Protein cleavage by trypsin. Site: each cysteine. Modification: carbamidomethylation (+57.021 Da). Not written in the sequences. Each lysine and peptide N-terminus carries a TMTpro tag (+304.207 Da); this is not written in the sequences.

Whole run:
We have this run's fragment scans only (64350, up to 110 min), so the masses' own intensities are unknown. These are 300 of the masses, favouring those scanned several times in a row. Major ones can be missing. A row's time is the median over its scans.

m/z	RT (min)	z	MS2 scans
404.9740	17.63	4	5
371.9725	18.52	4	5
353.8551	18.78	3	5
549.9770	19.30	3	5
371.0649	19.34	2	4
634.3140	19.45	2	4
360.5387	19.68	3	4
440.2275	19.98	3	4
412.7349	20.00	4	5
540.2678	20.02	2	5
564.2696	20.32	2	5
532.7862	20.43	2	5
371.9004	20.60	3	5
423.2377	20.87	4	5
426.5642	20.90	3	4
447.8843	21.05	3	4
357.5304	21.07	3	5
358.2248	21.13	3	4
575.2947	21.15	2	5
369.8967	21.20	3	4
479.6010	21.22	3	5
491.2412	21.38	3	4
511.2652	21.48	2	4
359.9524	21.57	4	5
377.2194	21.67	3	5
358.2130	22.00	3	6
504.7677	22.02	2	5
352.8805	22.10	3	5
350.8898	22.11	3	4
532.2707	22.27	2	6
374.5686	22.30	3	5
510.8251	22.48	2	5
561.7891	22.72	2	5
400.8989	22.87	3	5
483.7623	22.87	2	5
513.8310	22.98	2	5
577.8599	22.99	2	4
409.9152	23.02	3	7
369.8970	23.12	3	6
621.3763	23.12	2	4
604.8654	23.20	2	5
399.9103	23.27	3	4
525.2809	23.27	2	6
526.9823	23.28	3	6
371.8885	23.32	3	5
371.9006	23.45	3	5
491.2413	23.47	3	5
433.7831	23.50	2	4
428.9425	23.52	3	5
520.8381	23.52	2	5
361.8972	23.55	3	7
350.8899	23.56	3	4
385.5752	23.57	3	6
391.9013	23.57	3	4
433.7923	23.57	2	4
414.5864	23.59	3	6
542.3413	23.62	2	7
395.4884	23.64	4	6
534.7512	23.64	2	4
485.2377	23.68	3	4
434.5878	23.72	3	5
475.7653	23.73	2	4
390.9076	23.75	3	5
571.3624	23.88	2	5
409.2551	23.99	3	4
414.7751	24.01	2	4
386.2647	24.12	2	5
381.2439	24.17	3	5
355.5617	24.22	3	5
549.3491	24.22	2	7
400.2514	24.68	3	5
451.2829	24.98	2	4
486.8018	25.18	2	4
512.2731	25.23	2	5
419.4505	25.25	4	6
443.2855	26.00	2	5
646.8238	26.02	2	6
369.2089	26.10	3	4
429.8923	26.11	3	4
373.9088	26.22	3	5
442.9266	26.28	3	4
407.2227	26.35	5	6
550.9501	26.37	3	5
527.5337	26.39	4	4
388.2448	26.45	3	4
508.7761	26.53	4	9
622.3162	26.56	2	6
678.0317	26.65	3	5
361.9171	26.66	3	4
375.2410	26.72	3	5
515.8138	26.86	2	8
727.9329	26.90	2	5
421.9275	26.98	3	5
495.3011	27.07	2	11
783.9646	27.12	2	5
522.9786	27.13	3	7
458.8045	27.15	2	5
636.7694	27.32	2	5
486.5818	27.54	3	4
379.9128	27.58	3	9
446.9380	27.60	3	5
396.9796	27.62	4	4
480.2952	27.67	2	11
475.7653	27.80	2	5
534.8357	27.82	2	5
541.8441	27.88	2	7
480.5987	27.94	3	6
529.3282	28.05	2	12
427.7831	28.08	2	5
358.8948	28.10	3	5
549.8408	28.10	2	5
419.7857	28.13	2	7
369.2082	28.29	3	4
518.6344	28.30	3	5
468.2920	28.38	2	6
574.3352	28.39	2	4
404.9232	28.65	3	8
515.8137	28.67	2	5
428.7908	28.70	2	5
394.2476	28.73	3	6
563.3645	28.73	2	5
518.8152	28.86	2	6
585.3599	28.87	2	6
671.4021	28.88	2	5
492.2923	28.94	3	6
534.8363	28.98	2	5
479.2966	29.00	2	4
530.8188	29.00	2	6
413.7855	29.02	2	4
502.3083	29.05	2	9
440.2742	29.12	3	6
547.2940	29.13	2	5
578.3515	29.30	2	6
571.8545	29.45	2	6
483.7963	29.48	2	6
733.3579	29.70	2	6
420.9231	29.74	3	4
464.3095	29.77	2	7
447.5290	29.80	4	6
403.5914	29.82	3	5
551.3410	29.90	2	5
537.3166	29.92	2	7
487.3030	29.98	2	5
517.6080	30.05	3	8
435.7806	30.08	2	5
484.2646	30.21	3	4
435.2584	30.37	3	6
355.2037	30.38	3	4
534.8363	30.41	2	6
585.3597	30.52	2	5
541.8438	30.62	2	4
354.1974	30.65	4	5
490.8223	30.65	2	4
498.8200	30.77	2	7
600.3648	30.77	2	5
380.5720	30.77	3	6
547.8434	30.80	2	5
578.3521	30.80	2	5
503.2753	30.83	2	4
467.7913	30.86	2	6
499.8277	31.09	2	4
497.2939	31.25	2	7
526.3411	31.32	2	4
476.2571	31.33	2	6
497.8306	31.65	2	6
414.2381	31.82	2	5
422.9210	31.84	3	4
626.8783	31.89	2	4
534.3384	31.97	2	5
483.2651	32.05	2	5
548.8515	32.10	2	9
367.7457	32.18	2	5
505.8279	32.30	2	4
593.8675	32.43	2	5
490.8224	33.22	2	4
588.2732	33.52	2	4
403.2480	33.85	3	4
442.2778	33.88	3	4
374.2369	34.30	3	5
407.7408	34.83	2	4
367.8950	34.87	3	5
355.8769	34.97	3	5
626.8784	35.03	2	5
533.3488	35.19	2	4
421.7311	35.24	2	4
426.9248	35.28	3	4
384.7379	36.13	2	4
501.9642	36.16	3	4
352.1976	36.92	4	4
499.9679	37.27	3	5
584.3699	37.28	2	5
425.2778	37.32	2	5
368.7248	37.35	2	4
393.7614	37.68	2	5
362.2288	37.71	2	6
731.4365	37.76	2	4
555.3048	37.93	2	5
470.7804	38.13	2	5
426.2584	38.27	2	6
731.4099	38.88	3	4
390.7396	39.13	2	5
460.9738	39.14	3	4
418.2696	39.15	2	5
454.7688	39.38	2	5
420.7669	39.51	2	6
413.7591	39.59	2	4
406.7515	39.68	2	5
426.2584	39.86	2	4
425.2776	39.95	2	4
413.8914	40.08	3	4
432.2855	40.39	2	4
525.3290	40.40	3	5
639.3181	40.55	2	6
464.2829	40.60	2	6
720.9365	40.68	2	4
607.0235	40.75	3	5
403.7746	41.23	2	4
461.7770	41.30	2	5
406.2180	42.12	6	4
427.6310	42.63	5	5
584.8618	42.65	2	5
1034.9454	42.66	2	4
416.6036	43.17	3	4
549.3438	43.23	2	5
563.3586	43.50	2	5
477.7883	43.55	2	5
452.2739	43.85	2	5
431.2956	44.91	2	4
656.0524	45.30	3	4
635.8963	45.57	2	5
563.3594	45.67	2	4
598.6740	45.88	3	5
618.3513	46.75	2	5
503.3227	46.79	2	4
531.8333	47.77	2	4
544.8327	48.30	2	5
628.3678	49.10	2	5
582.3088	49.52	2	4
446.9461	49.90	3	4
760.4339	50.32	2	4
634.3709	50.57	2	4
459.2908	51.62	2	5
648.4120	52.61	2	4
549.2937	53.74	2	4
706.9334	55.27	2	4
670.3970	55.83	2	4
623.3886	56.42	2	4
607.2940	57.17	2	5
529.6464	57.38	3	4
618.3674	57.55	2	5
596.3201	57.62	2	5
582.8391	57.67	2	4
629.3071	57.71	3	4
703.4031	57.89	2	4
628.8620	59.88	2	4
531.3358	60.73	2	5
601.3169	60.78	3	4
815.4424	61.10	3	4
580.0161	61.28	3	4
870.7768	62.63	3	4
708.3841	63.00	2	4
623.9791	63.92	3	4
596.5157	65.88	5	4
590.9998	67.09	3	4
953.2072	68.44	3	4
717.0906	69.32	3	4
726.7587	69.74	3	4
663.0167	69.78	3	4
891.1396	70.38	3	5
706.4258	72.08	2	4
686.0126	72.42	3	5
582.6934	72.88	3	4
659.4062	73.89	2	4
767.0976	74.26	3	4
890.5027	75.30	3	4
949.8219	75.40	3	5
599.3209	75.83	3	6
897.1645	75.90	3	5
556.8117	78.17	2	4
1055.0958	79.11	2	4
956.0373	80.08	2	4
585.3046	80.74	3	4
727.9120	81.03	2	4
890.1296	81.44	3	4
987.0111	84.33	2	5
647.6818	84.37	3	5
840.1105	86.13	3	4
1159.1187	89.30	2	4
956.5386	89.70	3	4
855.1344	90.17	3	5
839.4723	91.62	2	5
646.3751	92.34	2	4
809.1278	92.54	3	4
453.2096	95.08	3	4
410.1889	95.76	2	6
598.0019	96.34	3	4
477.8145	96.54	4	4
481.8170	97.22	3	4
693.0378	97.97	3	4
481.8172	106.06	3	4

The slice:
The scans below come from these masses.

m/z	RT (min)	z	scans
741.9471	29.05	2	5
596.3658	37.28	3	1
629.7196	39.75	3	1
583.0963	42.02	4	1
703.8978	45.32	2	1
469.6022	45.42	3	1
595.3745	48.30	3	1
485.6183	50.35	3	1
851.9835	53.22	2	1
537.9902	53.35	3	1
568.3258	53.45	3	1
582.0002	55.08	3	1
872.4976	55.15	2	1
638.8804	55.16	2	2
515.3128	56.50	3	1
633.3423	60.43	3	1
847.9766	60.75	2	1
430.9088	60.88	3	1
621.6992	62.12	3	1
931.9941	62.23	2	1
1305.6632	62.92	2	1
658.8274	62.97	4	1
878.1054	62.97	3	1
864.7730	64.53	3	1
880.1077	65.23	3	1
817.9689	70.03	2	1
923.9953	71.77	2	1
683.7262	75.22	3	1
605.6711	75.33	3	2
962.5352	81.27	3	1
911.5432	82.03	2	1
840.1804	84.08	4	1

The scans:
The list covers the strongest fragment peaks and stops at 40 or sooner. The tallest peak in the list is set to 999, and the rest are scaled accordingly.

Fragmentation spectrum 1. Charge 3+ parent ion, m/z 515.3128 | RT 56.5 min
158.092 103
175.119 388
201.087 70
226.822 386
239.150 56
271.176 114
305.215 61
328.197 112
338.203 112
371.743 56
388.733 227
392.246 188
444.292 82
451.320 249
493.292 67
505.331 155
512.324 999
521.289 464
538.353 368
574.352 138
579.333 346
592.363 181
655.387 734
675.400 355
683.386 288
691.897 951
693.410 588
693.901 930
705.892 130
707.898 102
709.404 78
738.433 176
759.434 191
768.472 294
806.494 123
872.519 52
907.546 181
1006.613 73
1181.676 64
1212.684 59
Best hit: SEVRLPNGVLR, confident, 99%
Fragment ions: [(158.092, "y1-17"), (175.119, "y1"), (271.176, "y2-17"), (305.215, "intact tag"), (328.197, "y6^2+"), (388.733, "b4^2+"), (392.246, "b1"), (444.292, "y4"), (493.292, "a2"), (512.324, "y9^2+"), (521.289, "b2"), (579.333, "b8^2+"), (592.363, "a3"), (655.387, "y6"), (759.434, "b4-17"), (768.472, "y7"), (872.519, "b5-17"), (907.546, "y8-17"), (1006.613, "y9-17")]

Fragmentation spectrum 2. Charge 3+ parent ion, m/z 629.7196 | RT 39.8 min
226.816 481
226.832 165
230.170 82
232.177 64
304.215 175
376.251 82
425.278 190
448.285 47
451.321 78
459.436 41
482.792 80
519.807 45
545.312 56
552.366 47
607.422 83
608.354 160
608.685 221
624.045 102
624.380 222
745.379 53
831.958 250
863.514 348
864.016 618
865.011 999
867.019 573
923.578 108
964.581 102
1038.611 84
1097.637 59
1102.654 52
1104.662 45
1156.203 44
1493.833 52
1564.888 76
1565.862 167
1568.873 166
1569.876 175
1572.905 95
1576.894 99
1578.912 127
Best hit: AKDDIEKR, possible, 60% or AKDDLEKR, unlikely, 35%
The sequence fits with Ile and with Leu.
Fragment ions, assuming the first: [(304.215, "y2^2+"), (376.251, "b1"), (425.278, "y4^2+"), (482.792, "y5^2+"), (519.807, "b4^2+"), (607.422, "y2"), (624.045, "precursor-17^3+"), (624.380, "precursor-17^3+ isotope"), (923.578, "b3"), (964.581, "y5"), (1038.611, "b4")]

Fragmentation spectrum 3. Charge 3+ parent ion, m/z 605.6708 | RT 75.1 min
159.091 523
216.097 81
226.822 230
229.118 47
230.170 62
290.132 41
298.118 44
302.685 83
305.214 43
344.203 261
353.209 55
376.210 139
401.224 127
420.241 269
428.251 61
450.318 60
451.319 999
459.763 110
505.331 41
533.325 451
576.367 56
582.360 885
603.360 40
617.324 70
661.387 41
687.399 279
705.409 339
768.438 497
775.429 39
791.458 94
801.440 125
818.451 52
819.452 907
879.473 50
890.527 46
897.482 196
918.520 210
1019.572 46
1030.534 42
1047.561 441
Best hit: DIATNVEWMK, confident, 99%
Fragment ions: [(159.091, "immonium W"), (216.097, "internal TN"), (229.118, "internal VE"), (305.214, "intact tag"), (376.210, "y3-17^2+"), (420.241, "b1"), (451.319, "y1"), (505.331, "a2"), (533.325, "b2"), (576.367, "a3"), (582.360, "y2"), (687.399, "b4-18"), (705.409, "b4"), (768.438, "y3"), (791.458, "a5"), (801.440, "b5-18"), (819.452, "b5"), (879.473, "y4-18"), (890.527, "a6"), (897.482, "y4"), (918.520, "b6"), (1019.572, "a7"), (1030.534, "b7-17"), (1047.561, "b7")]

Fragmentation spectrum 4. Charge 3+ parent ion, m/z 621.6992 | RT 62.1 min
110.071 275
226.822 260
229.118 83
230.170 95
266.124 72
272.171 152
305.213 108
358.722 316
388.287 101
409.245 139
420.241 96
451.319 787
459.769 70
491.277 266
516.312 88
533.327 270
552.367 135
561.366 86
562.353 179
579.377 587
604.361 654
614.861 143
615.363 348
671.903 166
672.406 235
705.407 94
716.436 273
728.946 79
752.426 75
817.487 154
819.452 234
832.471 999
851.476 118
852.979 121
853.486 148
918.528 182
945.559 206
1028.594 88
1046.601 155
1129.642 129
Best hit: GEILDITTHQK, confident, 99%
Fragment ions: [(110.071, "immonium H"), (229.118, "internal LD"), (266.124, "internal HQ"), (305.213, "intact tag"), (358.722, "y3^2+"), (409.245, "y4^2+"), (451.319, "y1"), (459.769, "y5^2+"), (491.277, "b2"), (516.312, "y6^2+"), (561.366, "y2-18"), (562.353, "y2-17"), (579.377, "y2"), (604.361, "b3"), (716.436, "y3"), (817.487, "y4"), (832.471, "b5"), (918.528, "y5"), (945.559, "b6"), (1028.594, "b7-18"), (1046.601, "b7"), (1129.642, "b8-18")]

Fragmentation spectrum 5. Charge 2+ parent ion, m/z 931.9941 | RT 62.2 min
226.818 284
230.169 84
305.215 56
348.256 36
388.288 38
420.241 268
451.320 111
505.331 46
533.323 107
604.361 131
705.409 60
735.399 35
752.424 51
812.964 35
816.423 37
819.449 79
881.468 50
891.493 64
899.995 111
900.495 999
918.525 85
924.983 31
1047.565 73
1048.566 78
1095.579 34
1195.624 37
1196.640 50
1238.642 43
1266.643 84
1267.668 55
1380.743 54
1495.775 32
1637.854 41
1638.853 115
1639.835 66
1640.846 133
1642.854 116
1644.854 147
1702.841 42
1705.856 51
Compared with scan 3, this peptide measures about 47.98 Da heavier. Shared peaks include scan 3's b1, b2, b4, b5, b6, b7 and y1. Shifted by that mass: scan 3's y3 to 816.423.
Best hit: DIATNVEW(diox)M(ox)K, probable, 90%
Fragment ions: [(305.215, "intact tag"), (420.241, "b1"), (451.320, "y1"), (505.331, "a2"), (533.323, "b2"), (604.361, "b3"), (705.409, "b4"), (752.424, "y3-64"), (816.423, "y3"), (819.449, "b5"), (881.468, "y4-64"), (899.995, "precursor-64^2+"), (918.525, "b6"), (1047.565, "b7"), (1048.566, "b7 isotope"), (1195.624, "y7-64")]

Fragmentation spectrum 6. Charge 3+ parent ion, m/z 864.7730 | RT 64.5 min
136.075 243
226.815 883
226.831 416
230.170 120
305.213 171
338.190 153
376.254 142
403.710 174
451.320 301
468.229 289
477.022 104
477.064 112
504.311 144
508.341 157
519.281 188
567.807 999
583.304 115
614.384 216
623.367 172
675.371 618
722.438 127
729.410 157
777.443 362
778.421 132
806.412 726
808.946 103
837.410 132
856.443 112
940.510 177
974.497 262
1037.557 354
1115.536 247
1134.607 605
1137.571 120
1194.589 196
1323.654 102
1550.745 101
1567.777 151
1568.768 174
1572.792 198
Best hit: AQGNMPAYGYTPPYTD(-h2o)GAK, possible, 45% or AQGNMPAYGYTPPYT(-h2o)DGAK, possible, 45%
The fragments leave the site open.
Fragment ions, assuming the first: [(136.075, "immonium Y"), (305.213, "intact tag"), (376.254, "b1"), (451.320, "y1"), (504.311, "b2"), (519.281, "y7^2+"), (567.807, "y8^2+"), (675.371, "b4"), (777.443, "y5"), (778.421, "a5"), (806.412, "b5"), (940.510, "y6"), (974.497, "b7"), (1037.557, "y7"), (1134.607, "y8"), (1137.571, "b8"), (1194.589, "b9")]

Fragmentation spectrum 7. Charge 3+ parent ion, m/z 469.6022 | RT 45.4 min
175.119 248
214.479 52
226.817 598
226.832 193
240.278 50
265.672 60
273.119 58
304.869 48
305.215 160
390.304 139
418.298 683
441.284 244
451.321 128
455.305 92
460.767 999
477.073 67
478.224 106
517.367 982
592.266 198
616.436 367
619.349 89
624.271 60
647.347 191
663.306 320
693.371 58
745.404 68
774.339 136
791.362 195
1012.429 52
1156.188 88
Best hit: IVVQANSTDR, confident, 99%
Fragment ions: [(175.119, "y1"), (273.119, "y2-17"), (305.215, "intact tag"), (390.304, "a1"), (418.298, "b1"), (478.224, "y4"), (517.367, "b2"), (592.266, "y5"), (616.436, "b3"), (663.306, "y6"), (774.339, "y7-17"), (791.362, "y7")]

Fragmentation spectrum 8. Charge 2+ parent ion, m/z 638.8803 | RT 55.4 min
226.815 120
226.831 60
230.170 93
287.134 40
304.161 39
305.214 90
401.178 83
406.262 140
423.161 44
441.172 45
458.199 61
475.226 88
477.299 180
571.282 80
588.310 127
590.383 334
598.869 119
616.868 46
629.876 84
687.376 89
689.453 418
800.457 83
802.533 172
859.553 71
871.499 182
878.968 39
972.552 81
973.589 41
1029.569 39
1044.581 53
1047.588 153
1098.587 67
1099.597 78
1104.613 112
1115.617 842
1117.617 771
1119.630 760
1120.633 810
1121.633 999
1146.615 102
Best hit: TALVLGNER, confident, 99%
Fragment ions: [(287.134, "y2-17"), (304.161, "y2"), (305.214, "intact tag"), (401.178, "y3-17"), (406.262, "b1"), (458.199, "y4-17"), (475.226, "y4"), (477.299, "b2"), (571.282, "y5-17"), (588.310, "y5"), (590.383, "b3"), (629.876, "precursor-18^2+"), (687.376, "y6"), (689.453, "b4"), (800.457, "y7"), (802.533, "b5"), (859.553, "b6"), (871.499, "y8")]

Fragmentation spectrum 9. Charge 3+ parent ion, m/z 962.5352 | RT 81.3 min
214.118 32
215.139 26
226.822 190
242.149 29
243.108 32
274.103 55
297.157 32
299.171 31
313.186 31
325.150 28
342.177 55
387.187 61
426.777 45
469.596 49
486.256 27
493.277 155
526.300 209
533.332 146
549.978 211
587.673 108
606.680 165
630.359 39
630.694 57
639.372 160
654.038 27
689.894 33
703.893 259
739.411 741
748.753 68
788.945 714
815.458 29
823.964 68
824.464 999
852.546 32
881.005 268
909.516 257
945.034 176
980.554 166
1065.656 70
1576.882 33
Best hit: no peptide assigned

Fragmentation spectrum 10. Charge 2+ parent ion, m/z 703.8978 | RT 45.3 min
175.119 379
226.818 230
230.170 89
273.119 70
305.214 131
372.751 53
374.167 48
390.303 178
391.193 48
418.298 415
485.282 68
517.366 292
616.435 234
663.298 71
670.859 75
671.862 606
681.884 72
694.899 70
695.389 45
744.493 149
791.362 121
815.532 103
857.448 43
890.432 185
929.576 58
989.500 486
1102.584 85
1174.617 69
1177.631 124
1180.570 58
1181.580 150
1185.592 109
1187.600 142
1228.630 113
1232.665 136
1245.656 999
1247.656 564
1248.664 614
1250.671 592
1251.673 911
Same neutral mass as scan 7, in a different charge state and at about the same time. The peaks in common include that scan's b1, b2, b3, y1, y6 and y7.
Best hit: IVVQANSTDR, confident, 99%
Fragment ions: [(175.119, "y1"), (273.119, "y2-17"), (305.214, "intact tag"), (374.167, "y3-17"), (390.303, "a1"), (391.193, "y3"), (418.298, "b1"), (517.366, "b2"), (616.435, "b3"), (663.298, "y6"), (694.899, "precursor-18^2+"), (695.389, "precursor-17^2+"), (744.493, "b4"), (791.362, "y7"), (815.532, "b5"), (890.432, "y8"), (929.576, "b6"), (989.500, "y9")]

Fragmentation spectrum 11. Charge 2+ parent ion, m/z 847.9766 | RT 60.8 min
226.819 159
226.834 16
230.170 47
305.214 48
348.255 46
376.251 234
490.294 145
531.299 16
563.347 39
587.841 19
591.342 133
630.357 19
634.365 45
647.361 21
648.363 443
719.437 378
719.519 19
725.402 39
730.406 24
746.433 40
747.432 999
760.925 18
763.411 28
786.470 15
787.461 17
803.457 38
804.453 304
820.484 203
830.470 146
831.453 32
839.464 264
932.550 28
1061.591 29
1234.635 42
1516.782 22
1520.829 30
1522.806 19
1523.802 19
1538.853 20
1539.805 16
Best hit: RAALSEELFQAR, probable, 90%
Fragment ions: [(305.214, "intact tag"), (531.299, "b7^2+"), (587.841, "b8^2+"), (634.365, "y5"), (725.402, "b10^2+"), (760.925, "b11^2+"), (763.411, "y6"), (786.470, "b5-17"), (839.464, "precursor-17^2+"), (932.550, "b6"), (1061.591, "b7"), (1234.635, "y11"), (1520.829, "b11")]

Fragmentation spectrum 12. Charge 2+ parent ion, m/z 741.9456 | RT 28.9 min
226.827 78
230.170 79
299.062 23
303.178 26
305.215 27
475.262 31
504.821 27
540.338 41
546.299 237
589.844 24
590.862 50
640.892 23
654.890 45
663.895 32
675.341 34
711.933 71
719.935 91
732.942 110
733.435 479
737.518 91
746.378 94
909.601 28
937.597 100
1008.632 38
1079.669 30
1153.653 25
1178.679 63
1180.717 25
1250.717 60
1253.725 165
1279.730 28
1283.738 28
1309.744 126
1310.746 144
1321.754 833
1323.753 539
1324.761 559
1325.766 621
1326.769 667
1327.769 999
Best hit: KAEAATQR, confident, 99%
Fragment ions: [(303.178, "y2"), (305.215, "intact tag"), (475.262, "y4"), (504.821, "b4^2+"), (540.338, "b5^2+"), (546.299, "y5"), (590.862, "b6^2+"), (654.890, "b7^2+"), (675.341, "y6"), (732.942, "precursor-18^2+"), (733.435, "precursor-17^2+"), (737.518, "b1"), (746.378, "y7"), (909.601, "a3"), (937.597, "b3"), (1008.632, "b4"), (1079.669, "b5"), (1180.717, "b6")]

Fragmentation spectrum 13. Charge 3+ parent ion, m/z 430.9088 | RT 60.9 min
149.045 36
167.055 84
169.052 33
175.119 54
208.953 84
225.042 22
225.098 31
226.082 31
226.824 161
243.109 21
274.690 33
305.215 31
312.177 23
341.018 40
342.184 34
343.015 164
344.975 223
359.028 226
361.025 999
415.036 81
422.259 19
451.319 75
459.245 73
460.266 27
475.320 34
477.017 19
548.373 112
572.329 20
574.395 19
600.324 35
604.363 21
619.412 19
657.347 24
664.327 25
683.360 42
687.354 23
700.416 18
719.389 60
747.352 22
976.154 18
Best hit: IGEDIFHR, probable, 90%
Fragment ions: [(175.119, "y1"), (305.215, "intact tag"), (312.177, "y2"), (459.245, "y3"), (475.320, "b2"), (572.329, "y4"), (604.363, "b3"), (687.354, "y5"), (719.389, "b4")]

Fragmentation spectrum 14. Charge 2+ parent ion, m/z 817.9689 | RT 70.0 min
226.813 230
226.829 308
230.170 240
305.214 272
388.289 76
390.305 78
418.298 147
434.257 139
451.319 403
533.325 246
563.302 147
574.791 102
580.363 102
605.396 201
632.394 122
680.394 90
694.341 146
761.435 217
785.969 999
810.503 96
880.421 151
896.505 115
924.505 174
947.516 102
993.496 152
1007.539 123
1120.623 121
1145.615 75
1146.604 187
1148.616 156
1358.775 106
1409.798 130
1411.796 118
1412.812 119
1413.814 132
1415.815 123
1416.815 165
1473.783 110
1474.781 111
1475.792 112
Best hit: LDVEYM(ox)IK, confident, 99%
Fragment ions: [(305.214, "intact tag"), (390.305, "a1"), (418.298, "b1"), (451.319, "y1"), (533.325, "b2"), (632.394, "b3"), (761.435, "b4"), (785.969, "precursor-64^2+"), (810.503, "y4-64"), (896.505, "a5"), (924.505, "b5"), (1007.539, "b6-64"), (1120.623, "b7-64")]

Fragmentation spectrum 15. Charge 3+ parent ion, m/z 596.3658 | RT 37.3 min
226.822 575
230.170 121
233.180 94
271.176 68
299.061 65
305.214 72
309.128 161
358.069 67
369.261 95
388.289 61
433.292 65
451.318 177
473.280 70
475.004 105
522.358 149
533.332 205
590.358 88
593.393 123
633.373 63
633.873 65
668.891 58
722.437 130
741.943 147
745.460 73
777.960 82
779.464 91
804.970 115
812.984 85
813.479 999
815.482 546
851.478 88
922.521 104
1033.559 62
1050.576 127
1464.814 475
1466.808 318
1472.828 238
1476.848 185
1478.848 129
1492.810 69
Best hit: KQAEEAAK, confident, 99%
Fragment ions: [(305.214, "intact tag"), (369.261, "b1^2+"), (433.292, "b2^2+"), (451.318, "y1"), (522.358, "y2"), (533.332, "b4^2+"), (590.358, "precursor-18^3+"), (593.393, "y3"), (633.373, "b6^2+"), (633.873, "b6^2+ isotope"), (668.891, "b7^2+"), (722.437, "y4"), (851.478, "y5"), (922.521, "y6"), (1033.559, "y7-17"), (1050.576, "y7")]

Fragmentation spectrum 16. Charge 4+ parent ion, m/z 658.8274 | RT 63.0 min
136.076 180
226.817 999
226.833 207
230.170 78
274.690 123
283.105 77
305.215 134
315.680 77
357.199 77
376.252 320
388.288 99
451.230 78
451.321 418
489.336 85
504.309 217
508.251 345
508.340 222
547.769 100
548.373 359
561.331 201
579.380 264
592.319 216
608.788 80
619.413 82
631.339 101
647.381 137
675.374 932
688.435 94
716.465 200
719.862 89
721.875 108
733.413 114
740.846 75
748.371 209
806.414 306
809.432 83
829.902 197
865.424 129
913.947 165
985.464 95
Best hit: AQGNMPAYGYTPPYTDGAK, carrying a sodium ion in place of a proton (+21.982 Da) at an undetermined site, probable, 90%
Fragment ions: [(136.076, "immonium Y"), (305.215, "intact tag"), (376.252, "b1"), (451.321, "y1"), (504.309, "b2"), (561.331, "b3"), (579.380, "y3"), (647.381, "a4"), (675.374, "b4"), (719.862, "y10^2+"), (748.371, "y11^2+"), (806.414, "b5"), (829.902, "y12^2+"), (865.424, "y13^2+"), (913.947, "y14^2+")]

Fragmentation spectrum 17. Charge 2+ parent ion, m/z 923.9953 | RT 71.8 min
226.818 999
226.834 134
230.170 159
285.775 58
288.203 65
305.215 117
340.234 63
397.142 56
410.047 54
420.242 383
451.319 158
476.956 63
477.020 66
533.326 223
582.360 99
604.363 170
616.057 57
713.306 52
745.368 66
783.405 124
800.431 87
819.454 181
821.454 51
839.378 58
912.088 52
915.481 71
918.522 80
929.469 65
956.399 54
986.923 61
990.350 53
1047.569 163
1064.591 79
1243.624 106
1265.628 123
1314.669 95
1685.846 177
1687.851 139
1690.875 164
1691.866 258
Compared with scan 5, the neutral mass is about 16.00 Da lighter. The peaks in common include scan 5's b1, b2, b3, b5, b6, b7 and y1. Shifted by that mass: scan 5's y3 to 800.431.
Best hit: DIATNVEW(diox)MK, probable, 90%
Fragment ions: [(305.215, "intact tag"), (420.242, "b1"), (451.319, "y1"), (533.326, "b2"), (582.360, "y2"), (604.363, "b3"), (783.405, "y3-17"), (800.431, "y3"), (819.454, "b5"), (915.481, "precursor-17^2+"), (918.522, "b6"), (929.469, "y4"), (1047.569, "b7"), (1243.624, "y7"), (1265.628, "b8"), (1314.669, "y8")]

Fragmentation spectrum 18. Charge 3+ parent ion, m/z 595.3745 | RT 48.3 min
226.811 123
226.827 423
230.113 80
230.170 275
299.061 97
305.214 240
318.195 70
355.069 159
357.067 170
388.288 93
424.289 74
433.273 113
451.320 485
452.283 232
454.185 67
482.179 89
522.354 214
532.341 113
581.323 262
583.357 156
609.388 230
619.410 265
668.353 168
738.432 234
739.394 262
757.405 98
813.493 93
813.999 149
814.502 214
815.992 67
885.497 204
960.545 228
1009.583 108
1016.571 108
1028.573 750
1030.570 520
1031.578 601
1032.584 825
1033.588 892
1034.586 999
Best hit: EIAKDPAK, probable, 90%
Fragment ions: [(305.214, "intact tag"), (451.320, "y1"), (522.354, "y2"), (583.357, "b5^2+"), (619.410, "y3")]

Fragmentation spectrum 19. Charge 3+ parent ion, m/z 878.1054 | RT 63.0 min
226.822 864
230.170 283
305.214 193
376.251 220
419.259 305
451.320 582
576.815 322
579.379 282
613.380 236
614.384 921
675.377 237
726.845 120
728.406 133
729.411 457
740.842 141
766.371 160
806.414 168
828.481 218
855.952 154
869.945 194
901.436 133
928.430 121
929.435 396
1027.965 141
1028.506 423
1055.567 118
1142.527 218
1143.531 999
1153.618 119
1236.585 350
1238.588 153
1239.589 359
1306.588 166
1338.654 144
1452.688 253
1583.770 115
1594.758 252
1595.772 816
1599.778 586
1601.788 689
Best hit: none found

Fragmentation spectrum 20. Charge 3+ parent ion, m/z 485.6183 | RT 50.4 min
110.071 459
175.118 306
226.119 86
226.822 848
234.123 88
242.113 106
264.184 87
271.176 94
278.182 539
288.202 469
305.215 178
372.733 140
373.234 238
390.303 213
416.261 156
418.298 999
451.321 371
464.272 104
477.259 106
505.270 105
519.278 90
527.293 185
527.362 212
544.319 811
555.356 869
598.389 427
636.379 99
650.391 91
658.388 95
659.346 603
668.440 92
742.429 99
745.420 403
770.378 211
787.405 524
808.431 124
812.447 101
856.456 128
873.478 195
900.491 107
Best hit: LHIQN(deam)QGALR, confident, 99%
Fragment ions: [(110.071, "immonium H"), (175.118, "y1"), (271.176, "y2-17"), (278.182, "b2^2+"), (288.202, "y2"), (305.215, "intact tag"), (390.303, "a1"), (416.261, "y4"), (418.298, "b1"), (519.278, "y9^2+"), (527.293, "y5-17"), (527.362, "a2"), (544.319, "y5"), (555.356, "b2"), (659.346, "y6"), (668.440, "b3"), (770.378, "y7-17"), (787.405, "y7"), (900.491, "y8")]

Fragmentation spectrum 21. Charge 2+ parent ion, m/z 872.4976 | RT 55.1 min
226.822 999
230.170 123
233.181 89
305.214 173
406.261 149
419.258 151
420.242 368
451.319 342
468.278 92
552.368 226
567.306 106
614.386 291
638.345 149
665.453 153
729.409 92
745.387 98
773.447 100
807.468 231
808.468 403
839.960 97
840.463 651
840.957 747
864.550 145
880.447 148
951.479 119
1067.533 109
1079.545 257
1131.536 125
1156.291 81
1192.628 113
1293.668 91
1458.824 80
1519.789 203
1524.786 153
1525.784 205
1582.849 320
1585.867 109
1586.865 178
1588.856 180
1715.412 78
Best hit: DFAGGQAQITK, confident, 99%
Fragment ions: [(305.214, "intact tag"), (420.242, "b1"), (451.319, "y1"), (552.368, "y2"), (567.306, "b2"), (638.345, "b3"), (665.453, "y3"), (864.550, "y5"), (880.447, "b6"), (951.479, "b7"), (1079.545, "b8"), (1192.628, "b9"), (1293.668, "b10")]

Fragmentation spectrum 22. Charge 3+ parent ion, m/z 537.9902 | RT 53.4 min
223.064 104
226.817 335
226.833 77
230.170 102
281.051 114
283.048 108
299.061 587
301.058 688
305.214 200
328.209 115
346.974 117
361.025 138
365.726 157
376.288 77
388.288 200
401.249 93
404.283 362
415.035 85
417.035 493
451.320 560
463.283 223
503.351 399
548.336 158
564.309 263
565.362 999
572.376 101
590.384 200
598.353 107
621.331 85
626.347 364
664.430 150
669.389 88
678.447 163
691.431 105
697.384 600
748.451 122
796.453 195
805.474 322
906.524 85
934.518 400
Best hit: VVSTGGELNK, confident, 99%
Fragment ions: [(305.214, "intact tag"), (376.288, "a1"), (404.283, "b1"), (451.320, "y1"), (503.351, "b2"), (548.336, "y2-17"), (565.362, "y2"), (572.376, "b3-18"), (590.384, "b3"), (678.447, "y3"), (691.431, "b4"), (748.451, "b5"), (805.474, "b6"), (906.524, "a7"), (934.518, "b7")]
Likely also present: GTYAVINPNDHVNK (4+, m/z 538.30): b2 463.283, b3 626.347, y3 664.430, b4 697.384, b5 796.453

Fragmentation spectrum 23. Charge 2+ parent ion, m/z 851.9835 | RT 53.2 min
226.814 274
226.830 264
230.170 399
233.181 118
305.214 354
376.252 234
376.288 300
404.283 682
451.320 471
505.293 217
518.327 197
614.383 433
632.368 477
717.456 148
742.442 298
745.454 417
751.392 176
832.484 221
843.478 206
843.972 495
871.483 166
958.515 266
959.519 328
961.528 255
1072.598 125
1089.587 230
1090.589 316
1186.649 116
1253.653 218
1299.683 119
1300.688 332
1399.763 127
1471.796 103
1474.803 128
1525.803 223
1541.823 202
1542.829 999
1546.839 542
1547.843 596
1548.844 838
Best hit: VNNLSEQYK, confident, 99%
Fragment ions: [(305.214, "intact tag"), (376.288, "a1"), (404.283, "b1"), (451.320, "y1"), (518.327, "b2"), (614.383, "y2"), (632.368, "b3"), (717.456, "a4"), (742.442, "y3"), (745.454, "b4"), (832.484, "b5"), (843.478, "precursor-17^2+"), (871.483, "y4"), (958.515, "y5"), (961.528, "b6"), (1089.587, "b7"), (1299.683, "y8")]

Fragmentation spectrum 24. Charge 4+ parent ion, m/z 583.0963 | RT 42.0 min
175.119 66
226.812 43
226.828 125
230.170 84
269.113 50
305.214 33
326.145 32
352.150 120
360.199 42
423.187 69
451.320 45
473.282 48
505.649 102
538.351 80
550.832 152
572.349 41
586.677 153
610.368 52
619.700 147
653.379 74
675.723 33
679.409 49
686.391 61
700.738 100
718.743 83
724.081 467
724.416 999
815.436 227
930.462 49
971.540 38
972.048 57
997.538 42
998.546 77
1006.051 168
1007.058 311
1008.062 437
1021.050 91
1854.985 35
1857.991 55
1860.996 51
Best hit: TKKEDENVIGQR, confident, 99%
Fragment ions: [(175.119, "y1"), (305.214, "intact tag"), (360.199, "y3"), (473.282, "y4"), (505.649, "b5^3+"), (572.349, "y5"), (586.677, "b7^3+"), (619.700, "b8^3+"), (686.391, "y6"), (815.436, "y7"), (930.462, "y8")]

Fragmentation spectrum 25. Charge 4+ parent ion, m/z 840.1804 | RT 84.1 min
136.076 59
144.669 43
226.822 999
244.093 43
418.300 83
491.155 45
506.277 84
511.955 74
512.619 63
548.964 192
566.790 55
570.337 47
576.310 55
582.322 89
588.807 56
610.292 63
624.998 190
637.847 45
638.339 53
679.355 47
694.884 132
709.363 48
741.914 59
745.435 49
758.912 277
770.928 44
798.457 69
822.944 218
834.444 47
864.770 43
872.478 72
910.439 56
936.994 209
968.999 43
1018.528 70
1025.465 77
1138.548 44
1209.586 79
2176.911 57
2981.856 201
Best hit: YRDAQHTVLQQVEYLALDNSVTGYNR, confident, 99%
Fragment ions: [(136.076, "immonium Y"), (506.277, "b10^3+"), (548.964, "b11^3+"), (588.807, "b7^2+"), (610.292, "y5"), (624.998, "b13^3+"), (638.339, "b8^2+"), (679.355, "b14^3+"), (694.884, "b9^2+"), (709.363, "y6"), (758.912, "b10^2+"), (822.944, "b11^2+"), (872.478, "b12^2+"), (910.439, "y8"), (936.994, "b13^2+"), (1018.528, "b14^2+"), (1025.465, "y9"), (1138.548, "y10"), (1209.586, "y11")]

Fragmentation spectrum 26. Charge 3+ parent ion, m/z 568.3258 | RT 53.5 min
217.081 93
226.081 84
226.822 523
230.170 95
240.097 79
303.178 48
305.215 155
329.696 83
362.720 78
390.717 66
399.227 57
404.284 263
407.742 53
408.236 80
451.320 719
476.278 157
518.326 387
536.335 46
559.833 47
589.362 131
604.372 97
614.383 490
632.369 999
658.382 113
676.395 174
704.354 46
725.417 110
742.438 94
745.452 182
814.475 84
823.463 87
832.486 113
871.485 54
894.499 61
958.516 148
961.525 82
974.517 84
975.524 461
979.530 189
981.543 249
Same neutral mass as scan 23, in a different charge state and at about the same time. The peaks in common include scan 23's b4, b5, b6, y1, y2, y3, y4 and y5.
Best hit: VNNLSEQYK, confident, 99%
Fragment ions: [(217.081, "internal SE"), (305.215, "intact tag"), (404.284, "b1"), (451.320, "y1"), (518.326, "b2"), (604.372, "a3"), (614.383, "y2"), (632.369, "b3"), (725.417, "y3-17"), (742.438, "y3"), (745.452, "b4"), (814.475, "b5-18"), (832.486, "b5"), (871.485, "y4"), (958.516, "y5"), (961.525, "b6")]

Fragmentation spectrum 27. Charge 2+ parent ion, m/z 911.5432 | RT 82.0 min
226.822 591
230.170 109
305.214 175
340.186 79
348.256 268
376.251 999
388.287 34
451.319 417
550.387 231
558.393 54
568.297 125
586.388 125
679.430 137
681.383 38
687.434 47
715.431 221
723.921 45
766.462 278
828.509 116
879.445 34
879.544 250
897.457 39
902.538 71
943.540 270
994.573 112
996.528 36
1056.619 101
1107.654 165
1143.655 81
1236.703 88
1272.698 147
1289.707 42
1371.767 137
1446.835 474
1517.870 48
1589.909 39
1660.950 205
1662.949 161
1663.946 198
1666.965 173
Best hit: APLELDLSEVK, confident, 99%
Fragment ions: [(305.214, "intact tag"), (340.186, "internal PLE"), (348.256, "a1"), (376.251, "b1"), (451.319, "y1"), (550.387, "y2"), (558.393, "a3"), (568.297, "internal PLELD"), (586.388, "b3"), (679.430, "y3"), (681.383, "internal PLELDL"), (687.434, "a4"), (715.431, "b4"), (723.921, "y10^2+"), (766.462, "y4"), (828.509, "b5"), (879.544, "y5"), (902.538, "precursor-18^2+"), (943.540, "b6"), (994.573, "y6"), (1056.619, "b7"), (1107.654, "y7"), (1143.655, "b8"), (1236.703, "y8"), (1272.698, "b9"), (1371.767, "b10"), (1446.835, "y10")]

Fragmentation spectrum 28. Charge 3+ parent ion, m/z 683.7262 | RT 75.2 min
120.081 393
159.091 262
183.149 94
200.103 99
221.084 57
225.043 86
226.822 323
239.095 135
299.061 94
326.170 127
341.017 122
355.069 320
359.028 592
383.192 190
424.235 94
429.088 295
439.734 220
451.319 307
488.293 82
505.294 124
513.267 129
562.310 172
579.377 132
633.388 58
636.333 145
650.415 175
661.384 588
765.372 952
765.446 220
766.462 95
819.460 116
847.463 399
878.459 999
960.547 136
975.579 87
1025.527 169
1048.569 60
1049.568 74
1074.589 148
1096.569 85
Best hit: QEVWINPIDAQK, confident, 99%
Fragment ions: [(159.091, "immonium W"), (326.170, "internal PID"), (451.319, "y1"), (488.293, "y6^2+"), (562.310, "b2"), (579.377, "y2"), (633.388, "a3"), (650.415, "y3"), (661.384, "b3"), (765.446, "y4"), (847.463, "b4"), (960.547, "b5"), (975.579, "y6"), (1074.589, "b6")]

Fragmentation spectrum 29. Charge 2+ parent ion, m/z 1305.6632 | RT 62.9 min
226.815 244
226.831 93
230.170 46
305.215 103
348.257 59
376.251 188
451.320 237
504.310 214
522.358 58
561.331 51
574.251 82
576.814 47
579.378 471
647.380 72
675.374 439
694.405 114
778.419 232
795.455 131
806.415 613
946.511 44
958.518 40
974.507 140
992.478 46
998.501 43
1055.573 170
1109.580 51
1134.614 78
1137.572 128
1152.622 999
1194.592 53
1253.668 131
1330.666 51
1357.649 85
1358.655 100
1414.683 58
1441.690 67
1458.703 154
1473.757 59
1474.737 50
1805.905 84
Compared with scan 16, this peptide measures about 21.97 Da lighter. The peaks in common include that scan's b1, b2, b3, b4, b5, y1 and y3.
Best hit: AQGNMPAYGYTPPYTDGAK, confident, 99%
Fragment ions: [(305.215, "intact tag"), (348.257, "a1"), (376.251, "b1"), (451.320, "y1"), (504.310, "b2"), (522.358, "y2"), (561.331, "b3"), (574.251, "internal PPYTD"), (579.378, "y3"), (647.380, "a4"), (675.374, "b4"), (694.405, "y4"), (778.419, "a5"), (795.455, "y5"), (806.415, "b5"), (946.511, "a7"), (958.518, "y6"), (974.507, "b7"), (1055.573, "y7"), (1109.580, "a8"), (1134.614, "y8-18"), (1137.572, "b8"), (1152.622, "y8"), (1194.592, "b9"), (1253.668, "y9"), (1357.649, "b10"), (1358.655, "b10 isotope"), (1458.703, "b11"), (1473.757, "y11")]

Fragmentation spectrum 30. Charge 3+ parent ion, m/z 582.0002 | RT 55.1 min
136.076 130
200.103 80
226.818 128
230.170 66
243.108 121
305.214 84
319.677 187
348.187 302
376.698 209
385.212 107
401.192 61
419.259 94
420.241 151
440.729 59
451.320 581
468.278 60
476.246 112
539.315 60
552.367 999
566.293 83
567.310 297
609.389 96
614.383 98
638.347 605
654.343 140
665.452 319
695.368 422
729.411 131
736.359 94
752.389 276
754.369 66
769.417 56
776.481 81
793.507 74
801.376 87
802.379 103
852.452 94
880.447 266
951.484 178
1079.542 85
The same neutral mass as scan 21, at another charge and at about the same time. Shared peaks include that scan's b2, b3, b6, b7, b8, y1, y2 and y3.
Best hit: DFAGGQAQITK, confident, 99%
Fragment ions: [(200.103, "internal QA"), (243.108, "internal GGQ"), (305.214, "intact tag"), (420.241, "b1"), (451.320, "y1"), (539.315, "a2"), (552.367, "y2"), (567.310, "b2"), (638.347, "b3"), (665.452, "y3"), (695.368, "b4"), (752.389, "b5"), (776.481, "y4-17"), (793.507, "y4"), (852.452, "a6"), (880.447, "b6"), (951.484, "b7"), (1079.542, "b8")]

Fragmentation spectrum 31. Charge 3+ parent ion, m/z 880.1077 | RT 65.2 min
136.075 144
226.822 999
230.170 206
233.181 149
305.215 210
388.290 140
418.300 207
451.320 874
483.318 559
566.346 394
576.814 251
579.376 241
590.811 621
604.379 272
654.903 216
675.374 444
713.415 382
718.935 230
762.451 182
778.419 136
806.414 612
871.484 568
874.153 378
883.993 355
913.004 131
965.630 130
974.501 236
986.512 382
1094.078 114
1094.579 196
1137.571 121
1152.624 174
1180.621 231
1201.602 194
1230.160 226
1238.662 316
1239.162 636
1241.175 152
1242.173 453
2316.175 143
Best hit: AQGNMPAYGYTPPYT(fo)DGAK, unlikely, 35%
Fragment ions: [(136.075, "immonium Y"), (305.215, "intact tag"), (451.320, "y1"), (579.376, "y3"), (590.811, "y8^2+"), (675.374, "b4"), (778.419, "a5"), (806.414, "b5"), (974.501, "b7"), (986.512, "y6"), (1137.571, "b8"), (1180.621, "y8")]

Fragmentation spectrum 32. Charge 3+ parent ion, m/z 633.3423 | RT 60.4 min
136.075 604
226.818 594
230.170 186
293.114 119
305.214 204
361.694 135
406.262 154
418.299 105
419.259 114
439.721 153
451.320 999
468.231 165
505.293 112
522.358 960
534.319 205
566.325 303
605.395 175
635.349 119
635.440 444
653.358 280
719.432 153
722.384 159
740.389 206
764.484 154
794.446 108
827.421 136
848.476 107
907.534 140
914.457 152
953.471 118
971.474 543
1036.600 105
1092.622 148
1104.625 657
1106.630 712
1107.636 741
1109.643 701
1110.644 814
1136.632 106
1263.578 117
Best hit: GGFSSSSGYELAK, confident, 99%
Fragment ions: [(136.075, "immonium Y"), (293.114, "internal YE"), (305.214, "intact tag"), (419.259, "b2"), (451.320, "y1"), (522.358, "y2"), (566.325, "b3"), (635.349, "b4-18"), (635.440, "y3"), (653.358, "b4"), (722.384, "b5-18"), (740.389, "b5"), (764.484, "y4"), (827.421, "b6"), (914.457, "b7"), (953.471, "b8-18"), (971.474, "b8"), (1263.578, "b10")]

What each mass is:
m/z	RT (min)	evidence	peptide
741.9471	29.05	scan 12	KAEAATQR
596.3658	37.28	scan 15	KQAEEAAK
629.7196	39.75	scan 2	AKDDIEKR (I or L uncertain)
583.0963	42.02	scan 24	TKKEDENVIGQR
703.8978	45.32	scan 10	IVVQANSTDR
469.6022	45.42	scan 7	IVVQANSTDR
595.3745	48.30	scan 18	EIAKDPAK
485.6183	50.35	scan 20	LHIQN(deam)QGALR
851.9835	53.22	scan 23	VNNLSEQYK
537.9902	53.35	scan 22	VVSTGGELNK
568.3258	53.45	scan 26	VNNLSEQYK
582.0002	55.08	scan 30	DFAGGQAQITK
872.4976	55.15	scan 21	DFAGGQAQITK
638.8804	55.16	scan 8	TALVLGNER
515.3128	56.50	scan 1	SEVRLPNGVLR
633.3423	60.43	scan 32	GGFSSSSGYELAK
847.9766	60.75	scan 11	RAALSEELFQAR
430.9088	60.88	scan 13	IGEDIFHR
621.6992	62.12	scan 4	GEILDITTHQK
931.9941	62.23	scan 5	DIATNVEW(diox)M(ox)K
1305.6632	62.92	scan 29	AQGNMPAYGYTPPYTDGAK
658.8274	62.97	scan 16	AQGNMPAYGYTPPYTDGAK with a sodium ion in place of a proton (+21.982 Da); the site is not settled
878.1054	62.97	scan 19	unlabelled
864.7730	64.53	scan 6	AQGNMPAYGYTPPYTD(-h2o)GAK (site uncertain)
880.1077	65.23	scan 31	AQGNMPAYGYTPPYT(fo)DGAK (only a guess)
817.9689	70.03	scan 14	LDVEYM(ox)IK
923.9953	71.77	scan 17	DIATNVEW(diox)MK
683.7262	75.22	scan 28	QEVWINPIDAQK
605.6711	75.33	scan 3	DIATNVEWMK
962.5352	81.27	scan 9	unlabelled
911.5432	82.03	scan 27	APLELDLSEVK
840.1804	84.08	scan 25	YRDAQHTVLQQVEYLALDNSVTGYNR